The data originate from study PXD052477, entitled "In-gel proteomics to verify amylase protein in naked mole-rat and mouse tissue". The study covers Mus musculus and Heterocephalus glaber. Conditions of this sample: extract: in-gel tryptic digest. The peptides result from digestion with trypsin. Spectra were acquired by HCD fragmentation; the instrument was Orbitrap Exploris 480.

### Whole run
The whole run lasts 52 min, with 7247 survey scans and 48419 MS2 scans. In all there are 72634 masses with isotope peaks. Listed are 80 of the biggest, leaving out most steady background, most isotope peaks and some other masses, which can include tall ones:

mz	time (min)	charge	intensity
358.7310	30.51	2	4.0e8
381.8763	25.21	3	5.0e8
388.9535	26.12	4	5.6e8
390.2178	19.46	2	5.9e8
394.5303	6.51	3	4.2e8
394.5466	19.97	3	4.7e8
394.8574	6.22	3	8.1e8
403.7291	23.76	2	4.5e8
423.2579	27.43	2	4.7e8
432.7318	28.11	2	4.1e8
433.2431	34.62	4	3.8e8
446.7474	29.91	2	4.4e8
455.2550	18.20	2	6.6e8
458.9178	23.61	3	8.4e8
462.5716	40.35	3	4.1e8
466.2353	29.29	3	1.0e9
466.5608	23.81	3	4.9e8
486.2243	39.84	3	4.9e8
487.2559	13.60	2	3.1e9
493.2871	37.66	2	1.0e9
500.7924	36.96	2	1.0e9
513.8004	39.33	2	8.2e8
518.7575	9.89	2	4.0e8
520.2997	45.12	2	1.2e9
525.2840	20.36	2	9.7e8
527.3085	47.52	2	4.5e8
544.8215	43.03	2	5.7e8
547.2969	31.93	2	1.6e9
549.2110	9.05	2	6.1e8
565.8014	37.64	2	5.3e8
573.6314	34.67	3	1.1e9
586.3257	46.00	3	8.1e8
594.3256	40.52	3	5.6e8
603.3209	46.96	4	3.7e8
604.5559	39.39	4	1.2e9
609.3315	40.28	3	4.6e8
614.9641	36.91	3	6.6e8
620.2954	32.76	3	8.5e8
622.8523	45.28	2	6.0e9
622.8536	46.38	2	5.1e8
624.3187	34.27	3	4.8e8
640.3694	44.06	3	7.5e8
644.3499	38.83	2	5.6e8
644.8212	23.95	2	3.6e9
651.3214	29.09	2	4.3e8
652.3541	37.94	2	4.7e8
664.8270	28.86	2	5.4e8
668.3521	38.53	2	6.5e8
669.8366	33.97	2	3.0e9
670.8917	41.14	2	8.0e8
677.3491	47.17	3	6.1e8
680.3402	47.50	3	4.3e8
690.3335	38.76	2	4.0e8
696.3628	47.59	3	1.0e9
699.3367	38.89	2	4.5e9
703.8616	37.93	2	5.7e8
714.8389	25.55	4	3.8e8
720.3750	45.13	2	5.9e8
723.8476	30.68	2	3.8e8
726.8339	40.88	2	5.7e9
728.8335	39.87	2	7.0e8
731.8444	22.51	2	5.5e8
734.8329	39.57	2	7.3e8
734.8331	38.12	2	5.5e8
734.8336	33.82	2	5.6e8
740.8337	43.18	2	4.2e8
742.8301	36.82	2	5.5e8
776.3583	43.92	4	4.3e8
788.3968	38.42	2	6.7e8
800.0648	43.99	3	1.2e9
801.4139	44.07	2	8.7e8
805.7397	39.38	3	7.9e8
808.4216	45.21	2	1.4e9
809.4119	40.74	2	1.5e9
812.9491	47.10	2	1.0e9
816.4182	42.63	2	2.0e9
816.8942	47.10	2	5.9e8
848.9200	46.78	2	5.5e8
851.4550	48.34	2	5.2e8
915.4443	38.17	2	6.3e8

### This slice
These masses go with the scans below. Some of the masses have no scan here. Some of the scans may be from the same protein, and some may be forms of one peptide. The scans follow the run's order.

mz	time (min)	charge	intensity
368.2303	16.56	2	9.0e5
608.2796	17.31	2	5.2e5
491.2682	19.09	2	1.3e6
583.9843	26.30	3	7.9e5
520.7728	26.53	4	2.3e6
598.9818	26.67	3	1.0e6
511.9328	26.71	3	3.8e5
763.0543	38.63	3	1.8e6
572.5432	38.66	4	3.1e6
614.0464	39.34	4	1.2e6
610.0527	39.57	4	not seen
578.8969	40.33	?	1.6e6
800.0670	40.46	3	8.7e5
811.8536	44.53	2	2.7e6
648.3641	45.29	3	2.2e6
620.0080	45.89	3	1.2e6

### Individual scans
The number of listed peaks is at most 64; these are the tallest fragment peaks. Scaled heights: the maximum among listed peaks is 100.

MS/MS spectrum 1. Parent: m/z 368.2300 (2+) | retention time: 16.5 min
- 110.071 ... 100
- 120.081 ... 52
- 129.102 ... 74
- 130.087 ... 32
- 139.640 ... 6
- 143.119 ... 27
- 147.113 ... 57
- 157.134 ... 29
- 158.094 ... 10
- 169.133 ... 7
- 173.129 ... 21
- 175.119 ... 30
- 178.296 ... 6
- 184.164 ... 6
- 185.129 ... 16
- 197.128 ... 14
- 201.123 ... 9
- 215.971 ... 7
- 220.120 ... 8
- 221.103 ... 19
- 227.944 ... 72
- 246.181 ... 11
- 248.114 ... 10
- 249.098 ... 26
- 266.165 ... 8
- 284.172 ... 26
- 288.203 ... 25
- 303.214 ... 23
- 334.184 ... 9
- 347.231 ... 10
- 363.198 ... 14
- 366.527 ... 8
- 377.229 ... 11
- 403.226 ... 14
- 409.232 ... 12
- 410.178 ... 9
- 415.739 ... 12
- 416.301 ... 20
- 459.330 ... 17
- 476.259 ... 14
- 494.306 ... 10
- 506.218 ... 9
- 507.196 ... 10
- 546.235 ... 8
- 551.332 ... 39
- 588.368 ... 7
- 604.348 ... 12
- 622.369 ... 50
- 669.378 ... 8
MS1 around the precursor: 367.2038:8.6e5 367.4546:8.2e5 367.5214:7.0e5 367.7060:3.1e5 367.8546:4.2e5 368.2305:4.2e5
Peak identities: {"110.071": "Imm-H", "129.102": "y1-H2O", "130.087": "y1-NH3", "147.113": "y1", "157.134": "a2", "185.129": "b2", "266.165": "y2-H2O", "284.172": "y2", "494.306": "y4", "551.332": "y5", "622.369": "y6"}
Interpretation: LAGPLHK, probability 0.95
Protein: Ankyrin repeat and MYND domain-containing protein 2 (Ankmy2, Q3TPE9, Mus musculus)

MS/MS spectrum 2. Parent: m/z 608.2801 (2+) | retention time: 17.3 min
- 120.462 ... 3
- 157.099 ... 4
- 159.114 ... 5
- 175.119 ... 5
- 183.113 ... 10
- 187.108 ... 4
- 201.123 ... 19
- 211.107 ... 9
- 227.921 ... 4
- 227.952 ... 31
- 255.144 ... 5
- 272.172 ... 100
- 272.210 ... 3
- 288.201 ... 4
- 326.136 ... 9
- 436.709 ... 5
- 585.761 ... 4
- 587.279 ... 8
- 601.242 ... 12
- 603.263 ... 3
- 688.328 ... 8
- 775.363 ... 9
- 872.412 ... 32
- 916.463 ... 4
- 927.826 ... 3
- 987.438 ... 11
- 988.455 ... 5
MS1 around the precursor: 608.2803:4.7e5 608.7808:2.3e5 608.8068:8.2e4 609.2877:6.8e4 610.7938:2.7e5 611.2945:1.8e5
Peak identities: {"175.119": "y1", "201.123": "a2", "211.107": "b2-H2O", "255.144": "y2-NH3", "272.172": "y2", "326.136": "b3-H2O", "436.709": "y8++", "587.279": "y5", "688.328": "y6", "775.363": "y7", "872.412": "y8", "987.438": "y9"}
Interpretation: EVDPSTEADPR, probability 0.99
Protein: Isoform 2 of Sequestosome-1 (Sqstm1, Q64337-2, Mus musculus)

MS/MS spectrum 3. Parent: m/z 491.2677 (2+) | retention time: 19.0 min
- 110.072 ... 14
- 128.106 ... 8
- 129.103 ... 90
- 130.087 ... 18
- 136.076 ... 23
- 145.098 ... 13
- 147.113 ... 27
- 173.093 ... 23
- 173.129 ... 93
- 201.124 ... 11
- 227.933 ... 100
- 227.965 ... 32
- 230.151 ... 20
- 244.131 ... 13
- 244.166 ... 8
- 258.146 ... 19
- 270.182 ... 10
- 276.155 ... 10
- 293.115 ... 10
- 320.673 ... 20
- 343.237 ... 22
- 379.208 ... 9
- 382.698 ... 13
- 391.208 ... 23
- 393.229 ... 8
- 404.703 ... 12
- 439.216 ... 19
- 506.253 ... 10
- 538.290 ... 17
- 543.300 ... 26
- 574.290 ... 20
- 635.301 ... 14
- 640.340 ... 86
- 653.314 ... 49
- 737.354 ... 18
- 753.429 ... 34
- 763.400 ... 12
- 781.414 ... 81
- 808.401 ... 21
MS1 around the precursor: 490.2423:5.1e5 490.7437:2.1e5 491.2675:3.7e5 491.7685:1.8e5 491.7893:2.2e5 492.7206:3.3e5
Peak identities: {"129.103": "y1-H2O", "130.087": "y1-NH3", "136.076": "Imm-Y", "147.113": "y1", "173.129": "a2", "201.124": "b2", "244.131": "int KD", "258.146": "y2-H2O", "276.155": "y2", "293.115": "int YE", "382.698": "y6-NH3++", "391.208": "y6++", "439.216": "y3", "538.290": "y4", "635.301": "y5-H2O", "653.314": "y5", "763.400": "y6-H2O", "781.414": "y6"}
Interpretation: SLKDVYEK, probability 0.99
Protein: Ankyrin repeat and MYND domain-containing protein 2 (Ankmy2, Q3TPE9, Mus musculus)

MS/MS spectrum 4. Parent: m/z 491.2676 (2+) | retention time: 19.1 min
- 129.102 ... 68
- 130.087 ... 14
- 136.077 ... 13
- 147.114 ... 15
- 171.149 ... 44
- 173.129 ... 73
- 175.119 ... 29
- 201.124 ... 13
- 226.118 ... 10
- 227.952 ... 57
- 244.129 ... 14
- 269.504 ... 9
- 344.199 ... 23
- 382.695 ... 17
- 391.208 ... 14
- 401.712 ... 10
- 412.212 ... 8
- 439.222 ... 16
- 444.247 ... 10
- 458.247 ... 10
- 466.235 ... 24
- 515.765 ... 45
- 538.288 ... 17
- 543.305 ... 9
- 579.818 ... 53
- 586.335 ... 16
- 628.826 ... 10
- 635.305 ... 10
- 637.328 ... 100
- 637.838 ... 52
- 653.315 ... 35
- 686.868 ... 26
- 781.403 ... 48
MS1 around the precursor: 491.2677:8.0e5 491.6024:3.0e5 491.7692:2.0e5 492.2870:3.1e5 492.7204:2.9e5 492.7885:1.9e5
Same precursor as scan 3 and at about the same time. Shared peaks include scan 3's b2, y1, y3, y4, y5, y6 and y6++.
Peak identities: {"129.102": "y1-H2O", "130.087": "y1-NH3", "136.077": "Imm-Y", "147.114": "y1", "173.129": "a2", "201.124": "b2", "382.695": "y6-NH3++", "391.208": "y6++", "439.222": "y3", "444.247": "b4", "538.288": "y4", "543.305": "b5", "635.305": "y5-H2O", "653.315": "y5", "781.403": "y6"}
Interpretation: SLKDVYEK, probability 0.98
Protein: Ankyrin repeat and MYND domain-containing protein 2 (Ankmy2, Q3TPE9, Mus musculus)

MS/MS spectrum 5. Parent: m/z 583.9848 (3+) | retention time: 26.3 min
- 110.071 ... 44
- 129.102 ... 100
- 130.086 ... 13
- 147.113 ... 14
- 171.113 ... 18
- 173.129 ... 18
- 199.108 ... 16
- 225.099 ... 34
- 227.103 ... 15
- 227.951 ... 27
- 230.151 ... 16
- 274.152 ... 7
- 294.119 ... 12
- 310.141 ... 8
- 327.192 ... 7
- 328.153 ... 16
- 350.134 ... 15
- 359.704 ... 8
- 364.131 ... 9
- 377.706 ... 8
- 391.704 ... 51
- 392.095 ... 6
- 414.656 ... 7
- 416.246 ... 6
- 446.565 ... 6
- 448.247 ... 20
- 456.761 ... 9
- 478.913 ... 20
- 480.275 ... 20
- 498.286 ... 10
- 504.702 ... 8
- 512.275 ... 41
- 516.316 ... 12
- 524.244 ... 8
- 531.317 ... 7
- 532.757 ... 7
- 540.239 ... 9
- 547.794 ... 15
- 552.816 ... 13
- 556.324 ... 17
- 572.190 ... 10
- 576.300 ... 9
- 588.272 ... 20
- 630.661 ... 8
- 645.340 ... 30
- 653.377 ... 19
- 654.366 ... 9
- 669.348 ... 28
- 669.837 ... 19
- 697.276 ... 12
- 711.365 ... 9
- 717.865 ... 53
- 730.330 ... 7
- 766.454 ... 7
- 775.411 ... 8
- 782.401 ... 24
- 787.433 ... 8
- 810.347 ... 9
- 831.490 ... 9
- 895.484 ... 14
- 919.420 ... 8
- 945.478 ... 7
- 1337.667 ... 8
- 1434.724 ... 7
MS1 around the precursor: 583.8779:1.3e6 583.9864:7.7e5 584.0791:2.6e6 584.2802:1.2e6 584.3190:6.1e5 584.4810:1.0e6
Peak identities: {"129.102": "y1-H2O", "130.086": "y1-NH3", "147.113": "y1", "173.129": "a2", "531.317": "y5", "645.340": "y11-NH3++", "711.365": "y12++", "775.411": "y13++", "787.433": "y7"}
Interpretation: SLKDVYEKQQIEAAK, probability 0.85
Protein: Ankyrin repeat and MYND domain-containing protein 2 (Ankmy2, Q3TPE9, Mus musculus)

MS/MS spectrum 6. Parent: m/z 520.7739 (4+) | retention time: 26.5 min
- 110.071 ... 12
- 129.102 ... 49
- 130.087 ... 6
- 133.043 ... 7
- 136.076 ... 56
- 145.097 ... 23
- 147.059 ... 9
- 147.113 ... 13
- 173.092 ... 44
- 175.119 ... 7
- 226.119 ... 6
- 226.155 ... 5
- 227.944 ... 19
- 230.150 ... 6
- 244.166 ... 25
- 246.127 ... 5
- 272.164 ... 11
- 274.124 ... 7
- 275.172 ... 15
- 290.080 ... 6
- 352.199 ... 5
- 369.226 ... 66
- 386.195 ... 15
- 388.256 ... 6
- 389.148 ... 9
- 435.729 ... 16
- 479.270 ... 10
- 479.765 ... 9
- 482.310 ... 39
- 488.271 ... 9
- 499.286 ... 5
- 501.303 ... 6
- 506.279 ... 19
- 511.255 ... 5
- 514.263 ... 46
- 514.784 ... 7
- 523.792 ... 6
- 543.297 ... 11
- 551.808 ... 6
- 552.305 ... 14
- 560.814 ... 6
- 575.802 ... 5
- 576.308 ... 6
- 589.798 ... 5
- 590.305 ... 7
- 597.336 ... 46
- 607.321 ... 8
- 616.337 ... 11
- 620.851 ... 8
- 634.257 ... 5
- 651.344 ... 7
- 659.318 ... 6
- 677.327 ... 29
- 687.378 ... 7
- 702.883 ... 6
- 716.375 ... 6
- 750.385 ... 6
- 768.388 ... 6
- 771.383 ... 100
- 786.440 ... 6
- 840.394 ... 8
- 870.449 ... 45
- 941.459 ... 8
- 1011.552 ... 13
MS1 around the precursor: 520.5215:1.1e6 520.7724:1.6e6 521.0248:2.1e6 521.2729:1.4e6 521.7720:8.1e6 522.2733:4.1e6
Peak identities: {"129.102": "y1-H2O", "130.087": "y1-NH3", "136.076": "Imm-Y", "147.113": "y1", "226.155": "y2-H2O", "244.166": "y2", "501.303": "y4", "506.279": "y9++", "511.255": "int PQGLD", "514.263": "b4", "616.337": "y5", "620.851": "y11++", "659.318": "b5-H2O", "677.327": "b5", "786.440": "y7", "840.394": "b6", "1011.552": "y9"}
Interpretation: ERLDYYTKPQGLDKEPK, probability 0.99
Protein: Ankyrin repeat and MYND domain-containing protein 2 (Ankmy2, Q3TPE9, Mus musculus)
Looks chimeric with: TAIC[Carbamidomethyl]DIPPR [z=2] - b2 173.092, y1 175.119, y3 369.226, y4 482.310, y5 597.336, y7 870.449

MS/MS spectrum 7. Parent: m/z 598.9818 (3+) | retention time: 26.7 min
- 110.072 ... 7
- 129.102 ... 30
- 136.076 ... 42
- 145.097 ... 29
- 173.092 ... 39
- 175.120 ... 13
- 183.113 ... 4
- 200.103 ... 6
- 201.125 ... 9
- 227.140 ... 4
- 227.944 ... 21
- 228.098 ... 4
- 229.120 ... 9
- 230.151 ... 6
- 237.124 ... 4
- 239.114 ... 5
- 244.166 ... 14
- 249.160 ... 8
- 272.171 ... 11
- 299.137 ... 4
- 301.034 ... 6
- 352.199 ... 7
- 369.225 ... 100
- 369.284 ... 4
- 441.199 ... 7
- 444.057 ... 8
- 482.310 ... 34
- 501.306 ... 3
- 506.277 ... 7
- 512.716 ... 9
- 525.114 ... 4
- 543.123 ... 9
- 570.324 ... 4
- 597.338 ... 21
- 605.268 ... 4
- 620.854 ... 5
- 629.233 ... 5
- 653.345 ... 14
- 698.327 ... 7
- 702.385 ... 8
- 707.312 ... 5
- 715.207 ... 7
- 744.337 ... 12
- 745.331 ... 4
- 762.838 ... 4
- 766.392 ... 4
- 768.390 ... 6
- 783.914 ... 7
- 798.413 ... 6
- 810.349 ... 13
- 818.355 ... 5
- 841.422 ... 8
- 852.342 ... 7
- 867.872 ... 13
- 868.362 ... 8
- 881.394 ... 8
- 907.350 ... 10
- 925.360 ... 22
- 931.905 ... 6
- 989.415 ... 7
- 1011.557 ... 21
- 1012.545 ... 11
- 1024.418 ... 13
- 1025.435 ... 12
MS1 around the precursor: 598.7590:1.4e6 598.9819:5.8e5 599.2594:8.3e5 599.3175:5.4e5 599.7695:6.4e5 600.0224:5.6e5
Compared with scan 6, the neutral mass is about 285.14 Da lighter. Shared peaks include that scan's y2, y4, y9, y9++ and y11++. Shifted by that mass: scan 6's b4 to 229.120 (b2 here).
Peak identities: {"129.102": "y1-H2O", "136.076": "Imm-Y", "201.125": "a2", "227.140": "y2-NH3", "229.120": "b2", "244.166": "y2", "501.306": "y4", "506.277": "y9++", "570.324": "y10++", "620.854": "y11++", "702.385": "y12++", "766.392": "b6-H2O", "783.914": "y13++", "841.422": "y14++", "1011.557": "y9"}
Interpretation: LDYYTKPQGLDKEPK, probability 0.99
Protein: Ankyrin repeat and MYND domain-containing protein 2 (Ankmy2, Q3TPE9, Mus musculus)

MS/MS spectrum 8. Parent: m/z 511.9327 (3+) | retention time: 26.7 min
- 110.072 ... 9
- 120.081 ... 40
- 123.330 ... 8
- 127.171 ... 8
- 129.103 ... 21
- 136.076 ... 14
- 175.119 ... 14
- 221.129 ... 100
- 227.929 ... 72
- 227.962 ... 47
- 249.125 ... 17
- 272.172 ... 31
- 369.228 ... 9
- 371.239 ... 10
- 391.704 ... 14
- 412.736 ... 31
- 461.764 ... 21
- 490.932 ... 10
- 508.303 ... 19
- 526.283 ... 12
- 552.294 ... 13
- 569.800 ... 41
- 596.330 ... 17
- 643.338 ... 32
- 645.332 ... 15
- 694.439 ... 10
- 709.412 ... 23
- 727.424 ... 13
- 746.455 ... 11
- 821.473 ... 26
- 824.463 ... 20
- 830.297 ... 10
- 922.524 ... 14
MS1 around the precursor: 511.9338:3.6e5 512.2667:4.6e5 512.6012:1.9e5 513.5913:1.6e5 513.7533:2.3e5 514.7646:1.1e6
Peak identities: {"110.072": "Imm-H", "120.081": "Imm-F", "175.119": "y1", "221.129": "a2", "249.125": "b2", "272.172": "y2", "371.239": "y3", "461.764": "y9++", "508.303": "y4", "526.283": "y10++", "569.800": "y11++", "643.338": "y12++", "821.473": "y8", "922.524": "y9"}
Interpretation: TFFSETGAGKHVPR, probability 0.99
Protein: Tubulin alpha-1A chain (Tuba1a, P68369, Mus musculus) (or a close relative)

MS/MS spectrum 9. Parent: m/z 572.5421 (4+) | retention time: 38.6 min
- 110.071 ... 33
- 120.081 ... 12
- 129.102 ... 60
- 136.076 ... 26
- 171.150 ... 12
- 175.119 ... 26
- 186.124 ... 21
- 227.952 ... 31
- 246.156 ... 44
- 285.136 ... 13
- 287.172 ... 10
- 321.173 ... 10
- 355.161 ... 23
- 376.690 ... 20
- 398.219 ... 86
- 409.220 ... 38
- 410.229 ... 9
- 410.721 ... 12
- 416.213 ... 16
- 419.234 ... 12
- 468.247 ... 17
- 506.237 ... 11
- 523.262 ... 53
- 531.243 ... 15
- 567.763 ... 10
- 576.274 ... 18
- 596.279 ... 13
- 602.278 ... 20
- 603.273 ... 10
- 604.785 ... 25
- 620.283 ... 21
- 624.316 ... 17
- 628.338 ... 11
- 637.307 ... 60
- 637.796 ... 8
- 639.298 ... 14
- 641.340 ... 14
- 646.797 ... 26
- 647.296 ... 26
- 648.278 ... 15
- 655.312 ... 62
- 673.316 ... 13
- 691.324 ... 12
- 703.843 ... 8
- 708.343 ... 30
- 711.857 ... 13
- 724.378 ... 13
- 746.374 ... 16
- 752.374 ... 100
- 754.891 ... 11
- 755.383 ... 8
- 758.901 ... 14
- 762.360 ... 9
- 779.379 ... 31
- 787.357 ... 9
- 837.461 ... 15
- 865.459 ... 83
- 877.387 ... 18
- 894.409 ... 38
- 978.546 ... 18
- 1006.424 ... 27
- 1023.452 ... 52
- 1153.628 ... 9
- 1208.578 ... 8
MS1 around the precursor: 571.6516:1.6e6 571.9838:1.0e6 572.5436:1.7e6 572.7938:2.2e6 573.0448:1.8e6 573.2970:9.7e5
Peak identities: {"110.071": "Imm-H", "120.081": "Imm-F", "136.076": "Imm-Y", "175.119": "y1", "186.124": "int GK", "246.156": "y2", "285.136": "int FH", "287.172": "int TGK", "355.161": "int PEQ", "376.690": "b6++", "398.219": "b3", "409.220": "y3", "416.213": "int TGKE", "468.247": "int PEQL", "506.237": "y4-NH3", "523.262": "y4", "567.763": "y10-NH3++", "576.274": "y10++", "596.279": "y11-NH3++", "604.785": "y11++", "620.283": "y5-NH3", "624.316": "b5", "637.307": "y5", "646.797": "y12-NH3++", "647.296": "y12-NH3++ isotope", "655.312": "y12++", "691.324": "y6-NH3", "708.343": "y6", "711.857": "y13++", "724.378": "a6", "746.374": "b13-NH3++", "752.374": "b6", "754.891": "b13++", "762.360": "y7-NH3", "779.379": "y7", "837.461": "a7", "865.459": "b7", "877.387": "y8-NH3", "894.409": "y8", "978.546": "b8", "1006.424": "y9-NH3", "1023.452": "y9", "1208.578": "y11"}
Interpretation: LFHPEQLITGKEDAANNYAR, probability 0.99
Protein: Tubulin alpha-1A chain (Tuba1a, P68369, Mus musculus) (or a close relative)

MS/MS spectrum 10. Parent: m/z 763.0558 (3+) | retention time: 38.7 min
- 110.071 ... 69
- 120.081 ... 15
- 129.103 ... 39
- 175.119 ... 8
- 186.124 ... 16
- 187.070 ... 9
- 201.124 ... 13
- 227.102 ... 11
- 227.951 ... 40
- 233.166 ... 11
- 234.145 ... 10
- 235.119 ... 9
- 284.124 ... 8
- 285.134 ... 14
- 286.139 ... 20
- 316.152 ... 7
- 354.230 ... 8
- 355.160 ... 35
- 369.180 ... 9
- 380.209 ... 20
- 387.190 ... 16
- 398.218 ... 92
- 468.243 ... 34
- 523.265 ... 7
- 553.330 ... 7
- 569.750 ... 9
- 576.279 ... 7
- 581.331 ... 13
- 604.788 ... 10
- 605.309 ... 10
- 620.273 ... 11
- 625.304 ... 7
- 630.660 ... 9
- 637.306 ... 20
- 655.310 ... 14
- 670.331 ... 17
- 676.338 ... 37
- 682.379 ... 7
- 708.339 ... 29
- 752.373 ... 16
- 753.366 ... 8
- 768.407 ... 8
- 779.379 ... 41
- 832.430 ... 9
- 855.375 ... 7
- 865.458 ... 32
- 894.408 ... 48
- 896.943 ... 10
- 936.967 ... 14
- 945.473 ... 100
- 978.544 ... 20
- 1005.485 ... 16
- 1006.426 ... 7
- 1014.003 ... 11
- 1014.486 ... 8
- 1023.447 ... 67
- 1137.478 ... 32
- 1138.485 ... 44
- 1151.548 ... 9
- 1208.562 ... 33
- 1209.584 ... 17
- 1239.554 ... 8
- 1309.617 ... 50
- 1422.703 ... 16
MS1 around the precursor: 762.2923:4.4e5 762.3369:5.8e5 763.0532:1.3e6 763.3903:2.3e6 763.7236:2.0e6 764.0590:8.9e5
Same neutral mass as scan 9, at another charge and at about the same time. The peaks in common include that scan's y6, y7, y8, y9, y10++, y11, y11++ and y12++.
Peak identities: {"110.071": "Imm-H", "120.081": "Imm-F", "175.119": "y1", "186.124": "int GK", "187.070": "int DA", "227.102": "int PE", "233.166": "a2", "235.119": "int HP", "285.134": "int FH", "355.160": "int PEQ", "380.209": "b3-H2O", "398.218": "b3", "468.243": "int PEQL", "523.265": "y4", "576.279": "y10++", "581.331": "int PEQLI", "604.788": "y11++", "620.273": "y5-NH3", "637.306": "y5", "655.310": "y12++", "676.338": "y18+++", "682.379": "int PEQLIT", "708.339": "y6", "752.373": "b6", "768.407": "y14++", "779.379": "y7", "832.430": "y15++", "865.458": "b7", "894.408": "y8", "896.943": "y16++", "936.967": "y17-NH3++", "945.473": "y17++", "978.544": "b8", "1005.485": "y18-NH3++", "1006.426": "y9-NH3", "1014.003": "y18++", "1023.447": "y9", "1151.548": "y10", "1208.562": "y11", "1309.617": "y12", "1422.703": "y13"}
Interpretation: LFHPEQLITGKEDAANNYAR, probability 0.99
Protein: Tubulin alpha-1A chain (Tuba1a, P68369, Mus musculus) (or a close relative)

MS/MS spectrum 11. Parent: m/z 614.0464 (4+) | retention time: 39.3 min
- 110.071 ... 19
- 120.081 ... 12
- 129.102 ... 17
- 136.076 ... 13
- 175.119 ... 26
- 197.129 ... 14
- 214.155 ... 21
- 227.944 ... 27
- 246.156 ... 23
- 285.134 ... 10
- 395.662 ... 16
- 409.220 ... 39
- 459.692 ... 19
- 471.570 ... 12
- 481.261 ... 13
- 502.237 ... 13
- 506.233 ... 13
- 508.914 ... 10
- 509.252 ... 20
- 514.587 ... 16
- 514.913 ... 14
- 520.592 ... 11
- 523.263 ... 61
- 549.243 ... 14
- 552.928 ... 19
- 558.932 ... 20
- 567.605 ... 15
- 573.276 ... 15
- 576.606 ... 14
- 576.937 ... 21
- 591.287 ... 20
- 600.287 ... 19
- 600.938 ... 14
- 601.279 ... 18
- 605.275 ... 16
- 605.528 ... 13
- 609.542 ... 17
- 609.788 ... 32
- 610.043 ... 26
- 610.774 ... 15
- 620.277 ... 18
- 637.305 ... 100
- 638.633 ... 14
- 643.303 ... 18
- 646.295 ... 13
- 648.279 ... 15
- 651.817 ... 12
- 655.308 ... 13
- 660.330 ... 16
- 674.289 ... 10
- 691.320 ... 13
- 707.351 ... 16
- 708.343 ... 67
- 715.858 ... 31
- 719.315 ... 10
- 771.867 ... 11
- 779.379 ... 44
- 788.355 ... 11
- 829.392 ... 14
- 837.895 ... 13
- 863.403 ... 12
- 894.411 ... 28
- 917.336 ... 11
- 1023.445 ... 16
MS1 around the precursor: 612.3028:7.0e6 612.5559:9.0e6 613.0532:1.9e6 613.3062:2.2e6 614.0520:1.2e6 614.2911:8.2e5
Compared with scan 10, the neutral mass is about 166.01 Da heavier. Shared peaks include that scan's y1, y4, y5, y6, y7, y8, y9 and y12++.
Peak identities: {"110.071": "Imm-H", "120.081": "Imm-F", "136.076": "Imm-Y", "175.119": "y1", "214.155": "a2", "246.156": "y2", "285.134": "int FH", "395.662": "b6++", "409.220": "y3", "459.692": "b7++", "506.233": "y4-NH3", "509.252": "b4-NH3", "520.592": "b13+++", "523.263": "y4", "558.932": "b14+++", "609.542": "precursor-H2O++++", "609.788": "precursor-NH3++++", "610.043": "precursor-NH3++++ isotope", "620.277": "y5-NH3", "637.305": "y5", "643.303": "y17+++", "646.295": "y12-H2O++", "651.817": "b11++", "655.308": "y12++", "691.320": "y6-NH3", "707.351": "b12-NH3++", "708.343": "y6", "715.858": "b12++", "771.867": "b13-NH3++", "779.379": "y7", "829.392": "b14-NH3++", "837.895": "b14++", "894.411": "y8", "1023.445": "y9"}
Interpretation: QLFHPEQLITGKEDAANNYAR with a potassium ion in place of a proton (+37.956 Da); the site is not settled, probability 0.90
Protein: Tubulin alpha-1A chain (Tuba1a, P68369, Mus musculus) (or a close relative)

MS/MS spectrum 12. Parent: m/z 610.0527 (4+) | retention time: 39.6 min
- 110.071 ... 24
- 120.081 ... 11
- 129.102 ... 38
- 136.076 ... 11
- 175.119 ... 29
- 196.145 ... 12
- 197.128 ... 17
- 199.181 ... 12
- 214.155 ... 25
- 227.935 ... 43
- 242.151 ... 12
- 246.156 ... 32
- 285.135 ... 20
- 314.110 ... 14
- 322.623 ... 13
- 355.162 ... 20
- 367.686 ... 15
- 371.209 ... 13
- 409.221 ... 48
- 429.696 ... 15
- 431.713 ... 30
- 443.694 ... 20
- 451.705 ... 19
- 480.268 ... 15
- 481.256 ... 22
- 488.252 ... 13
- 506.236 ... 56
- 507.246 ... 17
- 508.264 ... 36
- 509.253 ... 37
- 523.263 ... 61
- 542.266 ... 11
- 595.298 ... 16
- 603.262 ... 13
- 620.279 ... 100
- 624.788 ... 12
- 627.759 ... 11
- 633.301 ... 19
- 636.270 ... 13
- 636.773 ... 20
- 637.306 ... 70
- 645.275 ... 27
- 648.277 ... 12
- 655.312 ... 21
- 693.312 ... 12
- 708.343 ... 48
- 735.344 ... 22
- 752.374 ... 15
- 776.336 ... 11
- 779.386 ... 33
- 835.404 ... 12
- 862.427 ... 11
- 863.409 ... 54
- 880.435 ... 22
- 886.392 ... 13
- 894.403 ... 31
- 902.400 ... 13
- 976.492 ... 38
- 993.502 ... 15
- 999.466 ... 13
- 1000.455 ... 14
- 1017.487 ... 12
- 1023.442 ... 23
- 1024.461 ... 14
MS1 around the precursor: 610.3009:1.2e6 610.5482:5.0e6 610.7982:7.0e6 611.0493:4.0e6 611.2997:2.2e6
Relative to scan 11, this peptide measures about 15.97 Da lighter. Recurring here: scan 11's y3, y4, y5, y6, y7, y8, y9 and y12++. Shifted by that mass, divided by the ion's charge: that scan's b7++ to 451.705.
Peak identities: {"110.071": "Imm-H", "120.081": "Imm-F", "136.076": "Imm-Y", "175.119": "y1", "214.155": "a2", "242.151": "b2", "246.156": "y2", "285.135": "int FH", "371.209": "b3-H2O", "409.221": "y3", "451.705": "b7++", "506.236": "y4-NH3", "508.264": "b4-H2O", "509.253": "b4-NH3", "523.263": "y4", "620.279": "y5-NH3", "637.306": "y5", "655.312": "y12++", "708.343": "y6", "779.386": "y7", "894.403": "y8", "902.400": "b7", "1023.442": "y9"}
Interpretation: QLFHPEQLITGKEDAANNYAR with a sodium ion in place of a proton (+21.982 Da); the site is not settled, probability 0.90
Protein: Tubulin alpha-1A chain (Tuba1a, P68369, Mus musculus) (or a close relative)

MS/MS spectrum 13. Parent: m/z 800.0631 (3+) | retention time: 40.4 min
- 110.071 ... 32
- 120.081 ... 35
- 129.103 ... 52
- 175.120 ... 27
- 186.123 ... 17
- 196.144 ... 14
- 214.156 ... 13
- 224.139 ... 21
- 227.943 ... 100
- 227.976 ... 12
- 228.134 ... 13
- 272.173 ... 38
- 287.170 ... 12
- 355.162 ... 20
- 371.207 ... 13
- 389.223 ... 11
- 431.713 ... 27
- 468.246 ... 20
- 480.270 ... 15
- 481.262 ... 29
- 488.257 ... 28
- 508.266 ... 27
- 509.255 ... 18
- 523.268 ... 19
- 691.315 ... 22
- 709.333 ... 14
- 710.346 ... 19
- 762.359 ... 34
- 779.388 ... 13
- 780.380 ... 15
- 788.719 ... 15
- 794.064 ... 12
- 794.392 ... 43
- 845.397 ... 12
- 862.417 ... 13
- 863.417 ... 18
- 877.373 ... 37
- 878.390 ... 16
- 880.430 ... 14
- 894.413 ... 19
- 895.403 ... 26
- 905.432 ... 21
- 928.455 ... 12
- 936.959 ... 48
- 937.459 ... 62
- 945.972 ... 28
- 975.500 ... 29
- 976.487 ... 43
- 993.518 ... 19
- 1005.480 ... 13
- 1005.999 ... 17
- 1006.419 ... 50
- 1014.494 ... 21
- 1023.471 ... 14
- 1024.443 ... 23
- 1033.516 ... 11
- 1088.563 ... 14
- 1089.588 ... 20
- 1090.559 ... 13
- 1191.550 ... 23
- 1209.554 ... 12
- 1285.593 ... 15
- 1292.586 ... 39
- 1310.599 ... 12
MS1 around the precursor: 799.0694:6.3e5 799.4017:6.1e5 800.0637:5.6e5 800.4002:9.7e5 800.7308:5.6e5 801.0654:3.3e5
Peak identities: no assignments
Interpretation: no peptide assigned

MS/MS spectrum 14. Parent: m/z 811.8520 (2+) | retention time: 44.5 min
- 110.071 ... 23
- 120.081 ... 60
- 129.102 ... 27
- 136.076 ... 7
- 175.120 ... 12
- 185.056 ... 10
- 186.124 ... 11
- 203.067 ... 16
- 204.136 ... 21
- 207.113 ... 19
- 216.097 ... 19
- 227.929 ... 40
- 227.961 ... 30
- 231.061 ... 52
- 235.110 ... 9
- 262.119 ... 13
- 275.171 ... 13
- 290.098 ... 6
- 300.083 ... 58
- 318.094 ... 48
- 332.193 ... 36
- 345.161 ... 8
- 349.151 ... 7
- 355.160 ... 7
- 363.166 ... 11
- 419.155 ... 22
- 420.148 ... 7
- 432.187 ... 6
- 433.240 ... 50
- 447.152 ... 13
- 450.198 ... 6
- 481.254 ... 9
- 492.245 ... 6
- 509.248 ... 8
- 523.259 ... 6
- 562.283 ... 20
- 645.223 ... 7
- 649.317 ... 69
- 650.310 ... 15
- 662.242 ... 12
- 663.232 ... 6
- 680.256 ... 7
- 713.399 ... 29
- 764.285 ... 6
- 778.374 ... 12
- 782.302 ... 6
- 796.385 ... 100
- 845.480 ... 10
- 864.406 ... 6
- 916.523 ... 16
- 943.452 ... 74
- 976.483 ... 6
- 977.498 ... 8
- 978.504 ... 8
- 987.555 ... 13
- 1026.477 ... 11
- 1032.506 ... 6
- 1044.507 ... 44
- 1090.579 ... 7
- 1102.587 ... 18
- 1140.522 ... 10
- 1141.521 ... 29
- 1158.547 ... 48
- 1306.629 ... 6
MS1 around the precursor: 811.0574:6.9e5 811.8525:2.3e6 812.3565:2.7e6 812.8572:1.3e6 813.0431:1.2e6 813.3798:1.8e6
Peak identities: {"120.081": "Imm-F", "129.102": "y1-H2O", "186.124": "y2-H2O", "203.067": "a2", "204.136": "y2", "207.113": "int SF-CO", "216.097": "int NT", "231.061": "b2", "235.110": "int SF", "262.119": "int FN", "275.171": "y3", "290.098": "a3", "300.083": "b3-H2O", "318.094": "b3", "332.193": "y4", "349.151": "int SFN", "363.166": "int FNT", "433.240": "y5", "447.152": "b4-H2O", "450.198": "int SFNT", "562.283": "y6", "649.317": "y7", "662.242": "b6-H2O", "663.232": "b6-NH3", "680.256": "b6", "778.374": "y8-H2O", "796.385": "y8", "943.452": "y9", "1044.507": "y10", "1141.521": "y11-NH3", "1158.547": "y11"}
Interpretation: DDSFNTFFSETGAGK, probability 0.99
Protein: Tubulin alpha-1A chain (Tuba1a, P68369, Mus musculus) (or a close relative)

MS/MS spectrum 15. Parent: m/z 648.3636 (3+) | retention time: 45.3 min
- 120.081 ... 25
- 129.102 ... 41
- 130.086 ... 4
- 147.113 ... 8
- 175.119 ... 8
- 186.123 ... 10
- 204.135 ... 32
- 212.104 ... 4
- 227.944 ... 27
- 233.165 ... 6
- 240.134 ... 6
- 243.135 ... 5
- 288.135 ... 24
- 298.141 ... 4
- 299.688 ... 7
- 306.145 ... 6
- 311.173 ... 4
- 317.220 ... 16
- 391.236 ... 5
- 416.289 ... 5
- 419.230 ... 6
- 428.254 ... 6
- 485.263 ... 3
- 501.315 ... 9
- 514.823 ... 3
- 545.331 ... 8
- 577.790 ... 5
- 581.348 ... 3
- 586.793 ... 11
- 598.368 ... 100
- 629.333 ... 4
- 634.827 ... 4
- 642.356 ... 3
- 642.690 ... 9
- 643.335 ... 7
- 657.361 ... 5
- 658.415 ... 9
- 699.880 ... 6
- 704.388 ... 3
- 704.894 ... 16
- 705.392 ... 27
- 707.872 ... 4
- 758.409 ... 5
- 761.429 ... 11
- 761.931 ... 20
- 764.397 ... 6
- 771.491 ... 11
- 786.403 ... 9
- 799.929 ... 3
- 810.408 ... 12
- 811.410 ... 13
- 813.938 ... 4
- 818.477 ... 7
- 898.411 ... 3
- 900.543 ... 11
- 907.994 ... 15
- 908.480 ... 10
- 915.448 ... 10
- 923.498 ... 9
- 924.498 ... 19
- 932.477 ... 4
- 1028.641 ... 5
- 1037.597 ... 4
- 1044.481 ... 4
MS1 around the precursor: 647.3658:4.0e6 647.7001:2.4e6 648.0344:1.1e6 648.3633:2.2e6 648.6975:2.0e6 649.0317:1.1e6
Peak identities: {"129.102": "y1-H2O", "130.086": "y1-NH3", "147.113": "y1", "186.123": "b2", "204.135": "y2", "298.141": "b3-NH3", "317.220": "y3", "416.289": "y4", "428.254": "b4", "485.263": "int ELLE", "514.823": "y9++", "545.331": "y5", "577.790": "b10-H2O++", "586.793": "b10++", "634.827": "b11-NH3++", "642.356": "precursor-H2O+++", "642.690": "precursor-NH3+++", "643.335": "b11++", "657.361": "b6", "658.415": "y6", "699.880": "b12++", "758.409": "y13++", "764.397": "b13++", "771.491": "y7", "786.403": "b7", "813.938": "b14++", "898.411": "b8-NH3", "900.543": "y8", "907.994": "y16++", "915.448": "b8", "1028.641": "y9"}
Interpretation: KGELTQEEKELLEVIGK, probability 0.99
Protein: Ankyrin repeat and MYND domain-containing protein 2 (Ankmy2, Q3TPE9, Mus musculus)

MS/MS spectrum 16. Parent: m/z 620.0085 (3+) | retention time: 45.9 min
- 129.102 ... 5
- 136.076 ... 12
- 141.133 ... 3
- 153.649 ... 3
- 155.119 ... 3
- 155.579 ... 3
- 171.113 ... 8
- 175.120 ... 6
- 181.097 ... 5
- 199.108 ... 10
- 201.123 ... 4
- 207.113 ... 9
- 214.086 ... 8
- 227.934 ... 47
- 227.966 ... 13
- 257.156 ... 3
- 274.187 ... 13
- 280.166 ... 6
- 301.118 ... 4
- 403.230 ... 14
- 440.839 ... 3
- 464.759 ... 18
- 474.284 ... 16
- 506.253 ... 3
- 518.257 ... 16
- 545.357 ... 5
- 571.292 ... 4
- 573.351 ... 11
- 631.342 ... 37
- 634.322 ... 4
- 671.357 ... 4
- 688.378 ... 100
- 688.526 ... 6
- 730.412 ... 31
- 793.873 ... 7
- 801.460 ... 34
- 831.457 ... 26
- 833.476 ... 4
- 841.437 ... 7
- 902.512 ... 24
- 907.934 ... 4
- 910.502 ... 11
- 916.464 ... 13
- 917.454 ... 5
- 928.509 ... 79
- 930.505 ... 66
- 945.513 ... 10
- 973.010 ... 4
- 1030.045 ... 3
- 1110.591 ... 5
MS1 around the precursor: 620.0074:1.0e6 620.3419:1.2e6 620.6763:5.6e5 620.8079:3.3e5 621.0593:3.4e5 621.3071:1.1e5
Peak identities: {"171.113": "int AV", "175.120": "y1", "181.097": "int PT-H2O", "199.108": "int PT", "201.123": "int TV", "274.187": "y2", "403.230": "y3", "464.759": "y8++", "474.284": "b4", "518.257": "y4", "545.357": "a5", "573.351": "b5", "631.342": "y5", "671.357": "b6-NH3", "688.378": "b6", "730.412": "y6", "801.460": "b7", "831.457": "y7", "902.512": "a8", "910.502": "y8-H2O", "928.509": "y8", "930.505": "b8", "1110.591": "b10-H2O"}
Interpretation: RAVFVDLEPTVIDEVR, probability 0.99
Protein: Tubulin alpha-1A chain (Tuba1a, P68369, Mus musculus) (or a close relative)

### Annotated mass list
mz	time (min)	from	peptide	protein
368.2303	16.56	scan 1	LAGPLHK	Ankmy2
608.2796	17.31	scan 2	EVDPSTEADPR	Sqstm1
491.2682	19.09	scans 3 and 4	SLKDVYEK	Ankmy2
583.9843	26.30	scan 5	SLKDVYEKQQIEAAK	Ankmy2
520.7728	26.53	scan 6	ERLDYYTKPQGLDKEPK	Ankmy2
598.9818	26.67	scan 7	LDYYTKPQGLDKEPK	Ankmy2
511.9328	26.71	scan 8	TFFSETGAGKHVPR	Tuba1a (or a close relative)
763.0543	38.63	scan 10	LFHPEQLITGKEDAANNYAR	Tuba1a (or a close relative)
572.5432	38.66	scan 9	LFHPEQLITGKEDAANNYAR	Tuba1a (or a close relative)
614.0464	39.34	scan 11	QLFHPEQLITGKEDAANNYAR, carrying a potassium ion in place of a proton (+37.956 Da) at an undetermined site	Tuba1a (or a close relative)
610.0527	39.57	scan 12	QLFHPEQLITGKEDAANNYAR with a sodium ion in place of a proton (+21.982 Da); the site is not settled	Tuba1a (or a close relative)
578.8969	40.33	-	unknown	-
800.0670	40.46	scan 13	unknown	-
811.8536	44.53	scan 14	DDSFNTFFSETGAGK	Tuba1a (or a close relative)
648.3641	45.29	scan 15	KGELTQEEKELLEVIGK	Ankmy2
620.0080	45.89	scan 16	RAVFVDLEPTVIDEVR	Tuba1a (or a close relative)

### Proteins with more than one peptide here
- Scans 1, 3, 4, 5, 6, 7 and 15: 6 peptides of Ankyrin repeat and MYND domain-containing protein 2 (Ankmy2, Q3TPE9, Mus musculus). These scans cover residues 6-22, 139-155, 160-166 and 359-373 of its 440 residues.
- Scans 8, 9, 10, 11, 12, 14 and 16: 5 peptides of Tubulin alpha-1A chain (Tuba1a, P68369, Mus musculus). These scans cover residues 46-79 and 85-105 of its 451 residues. Each could also come from a close relative.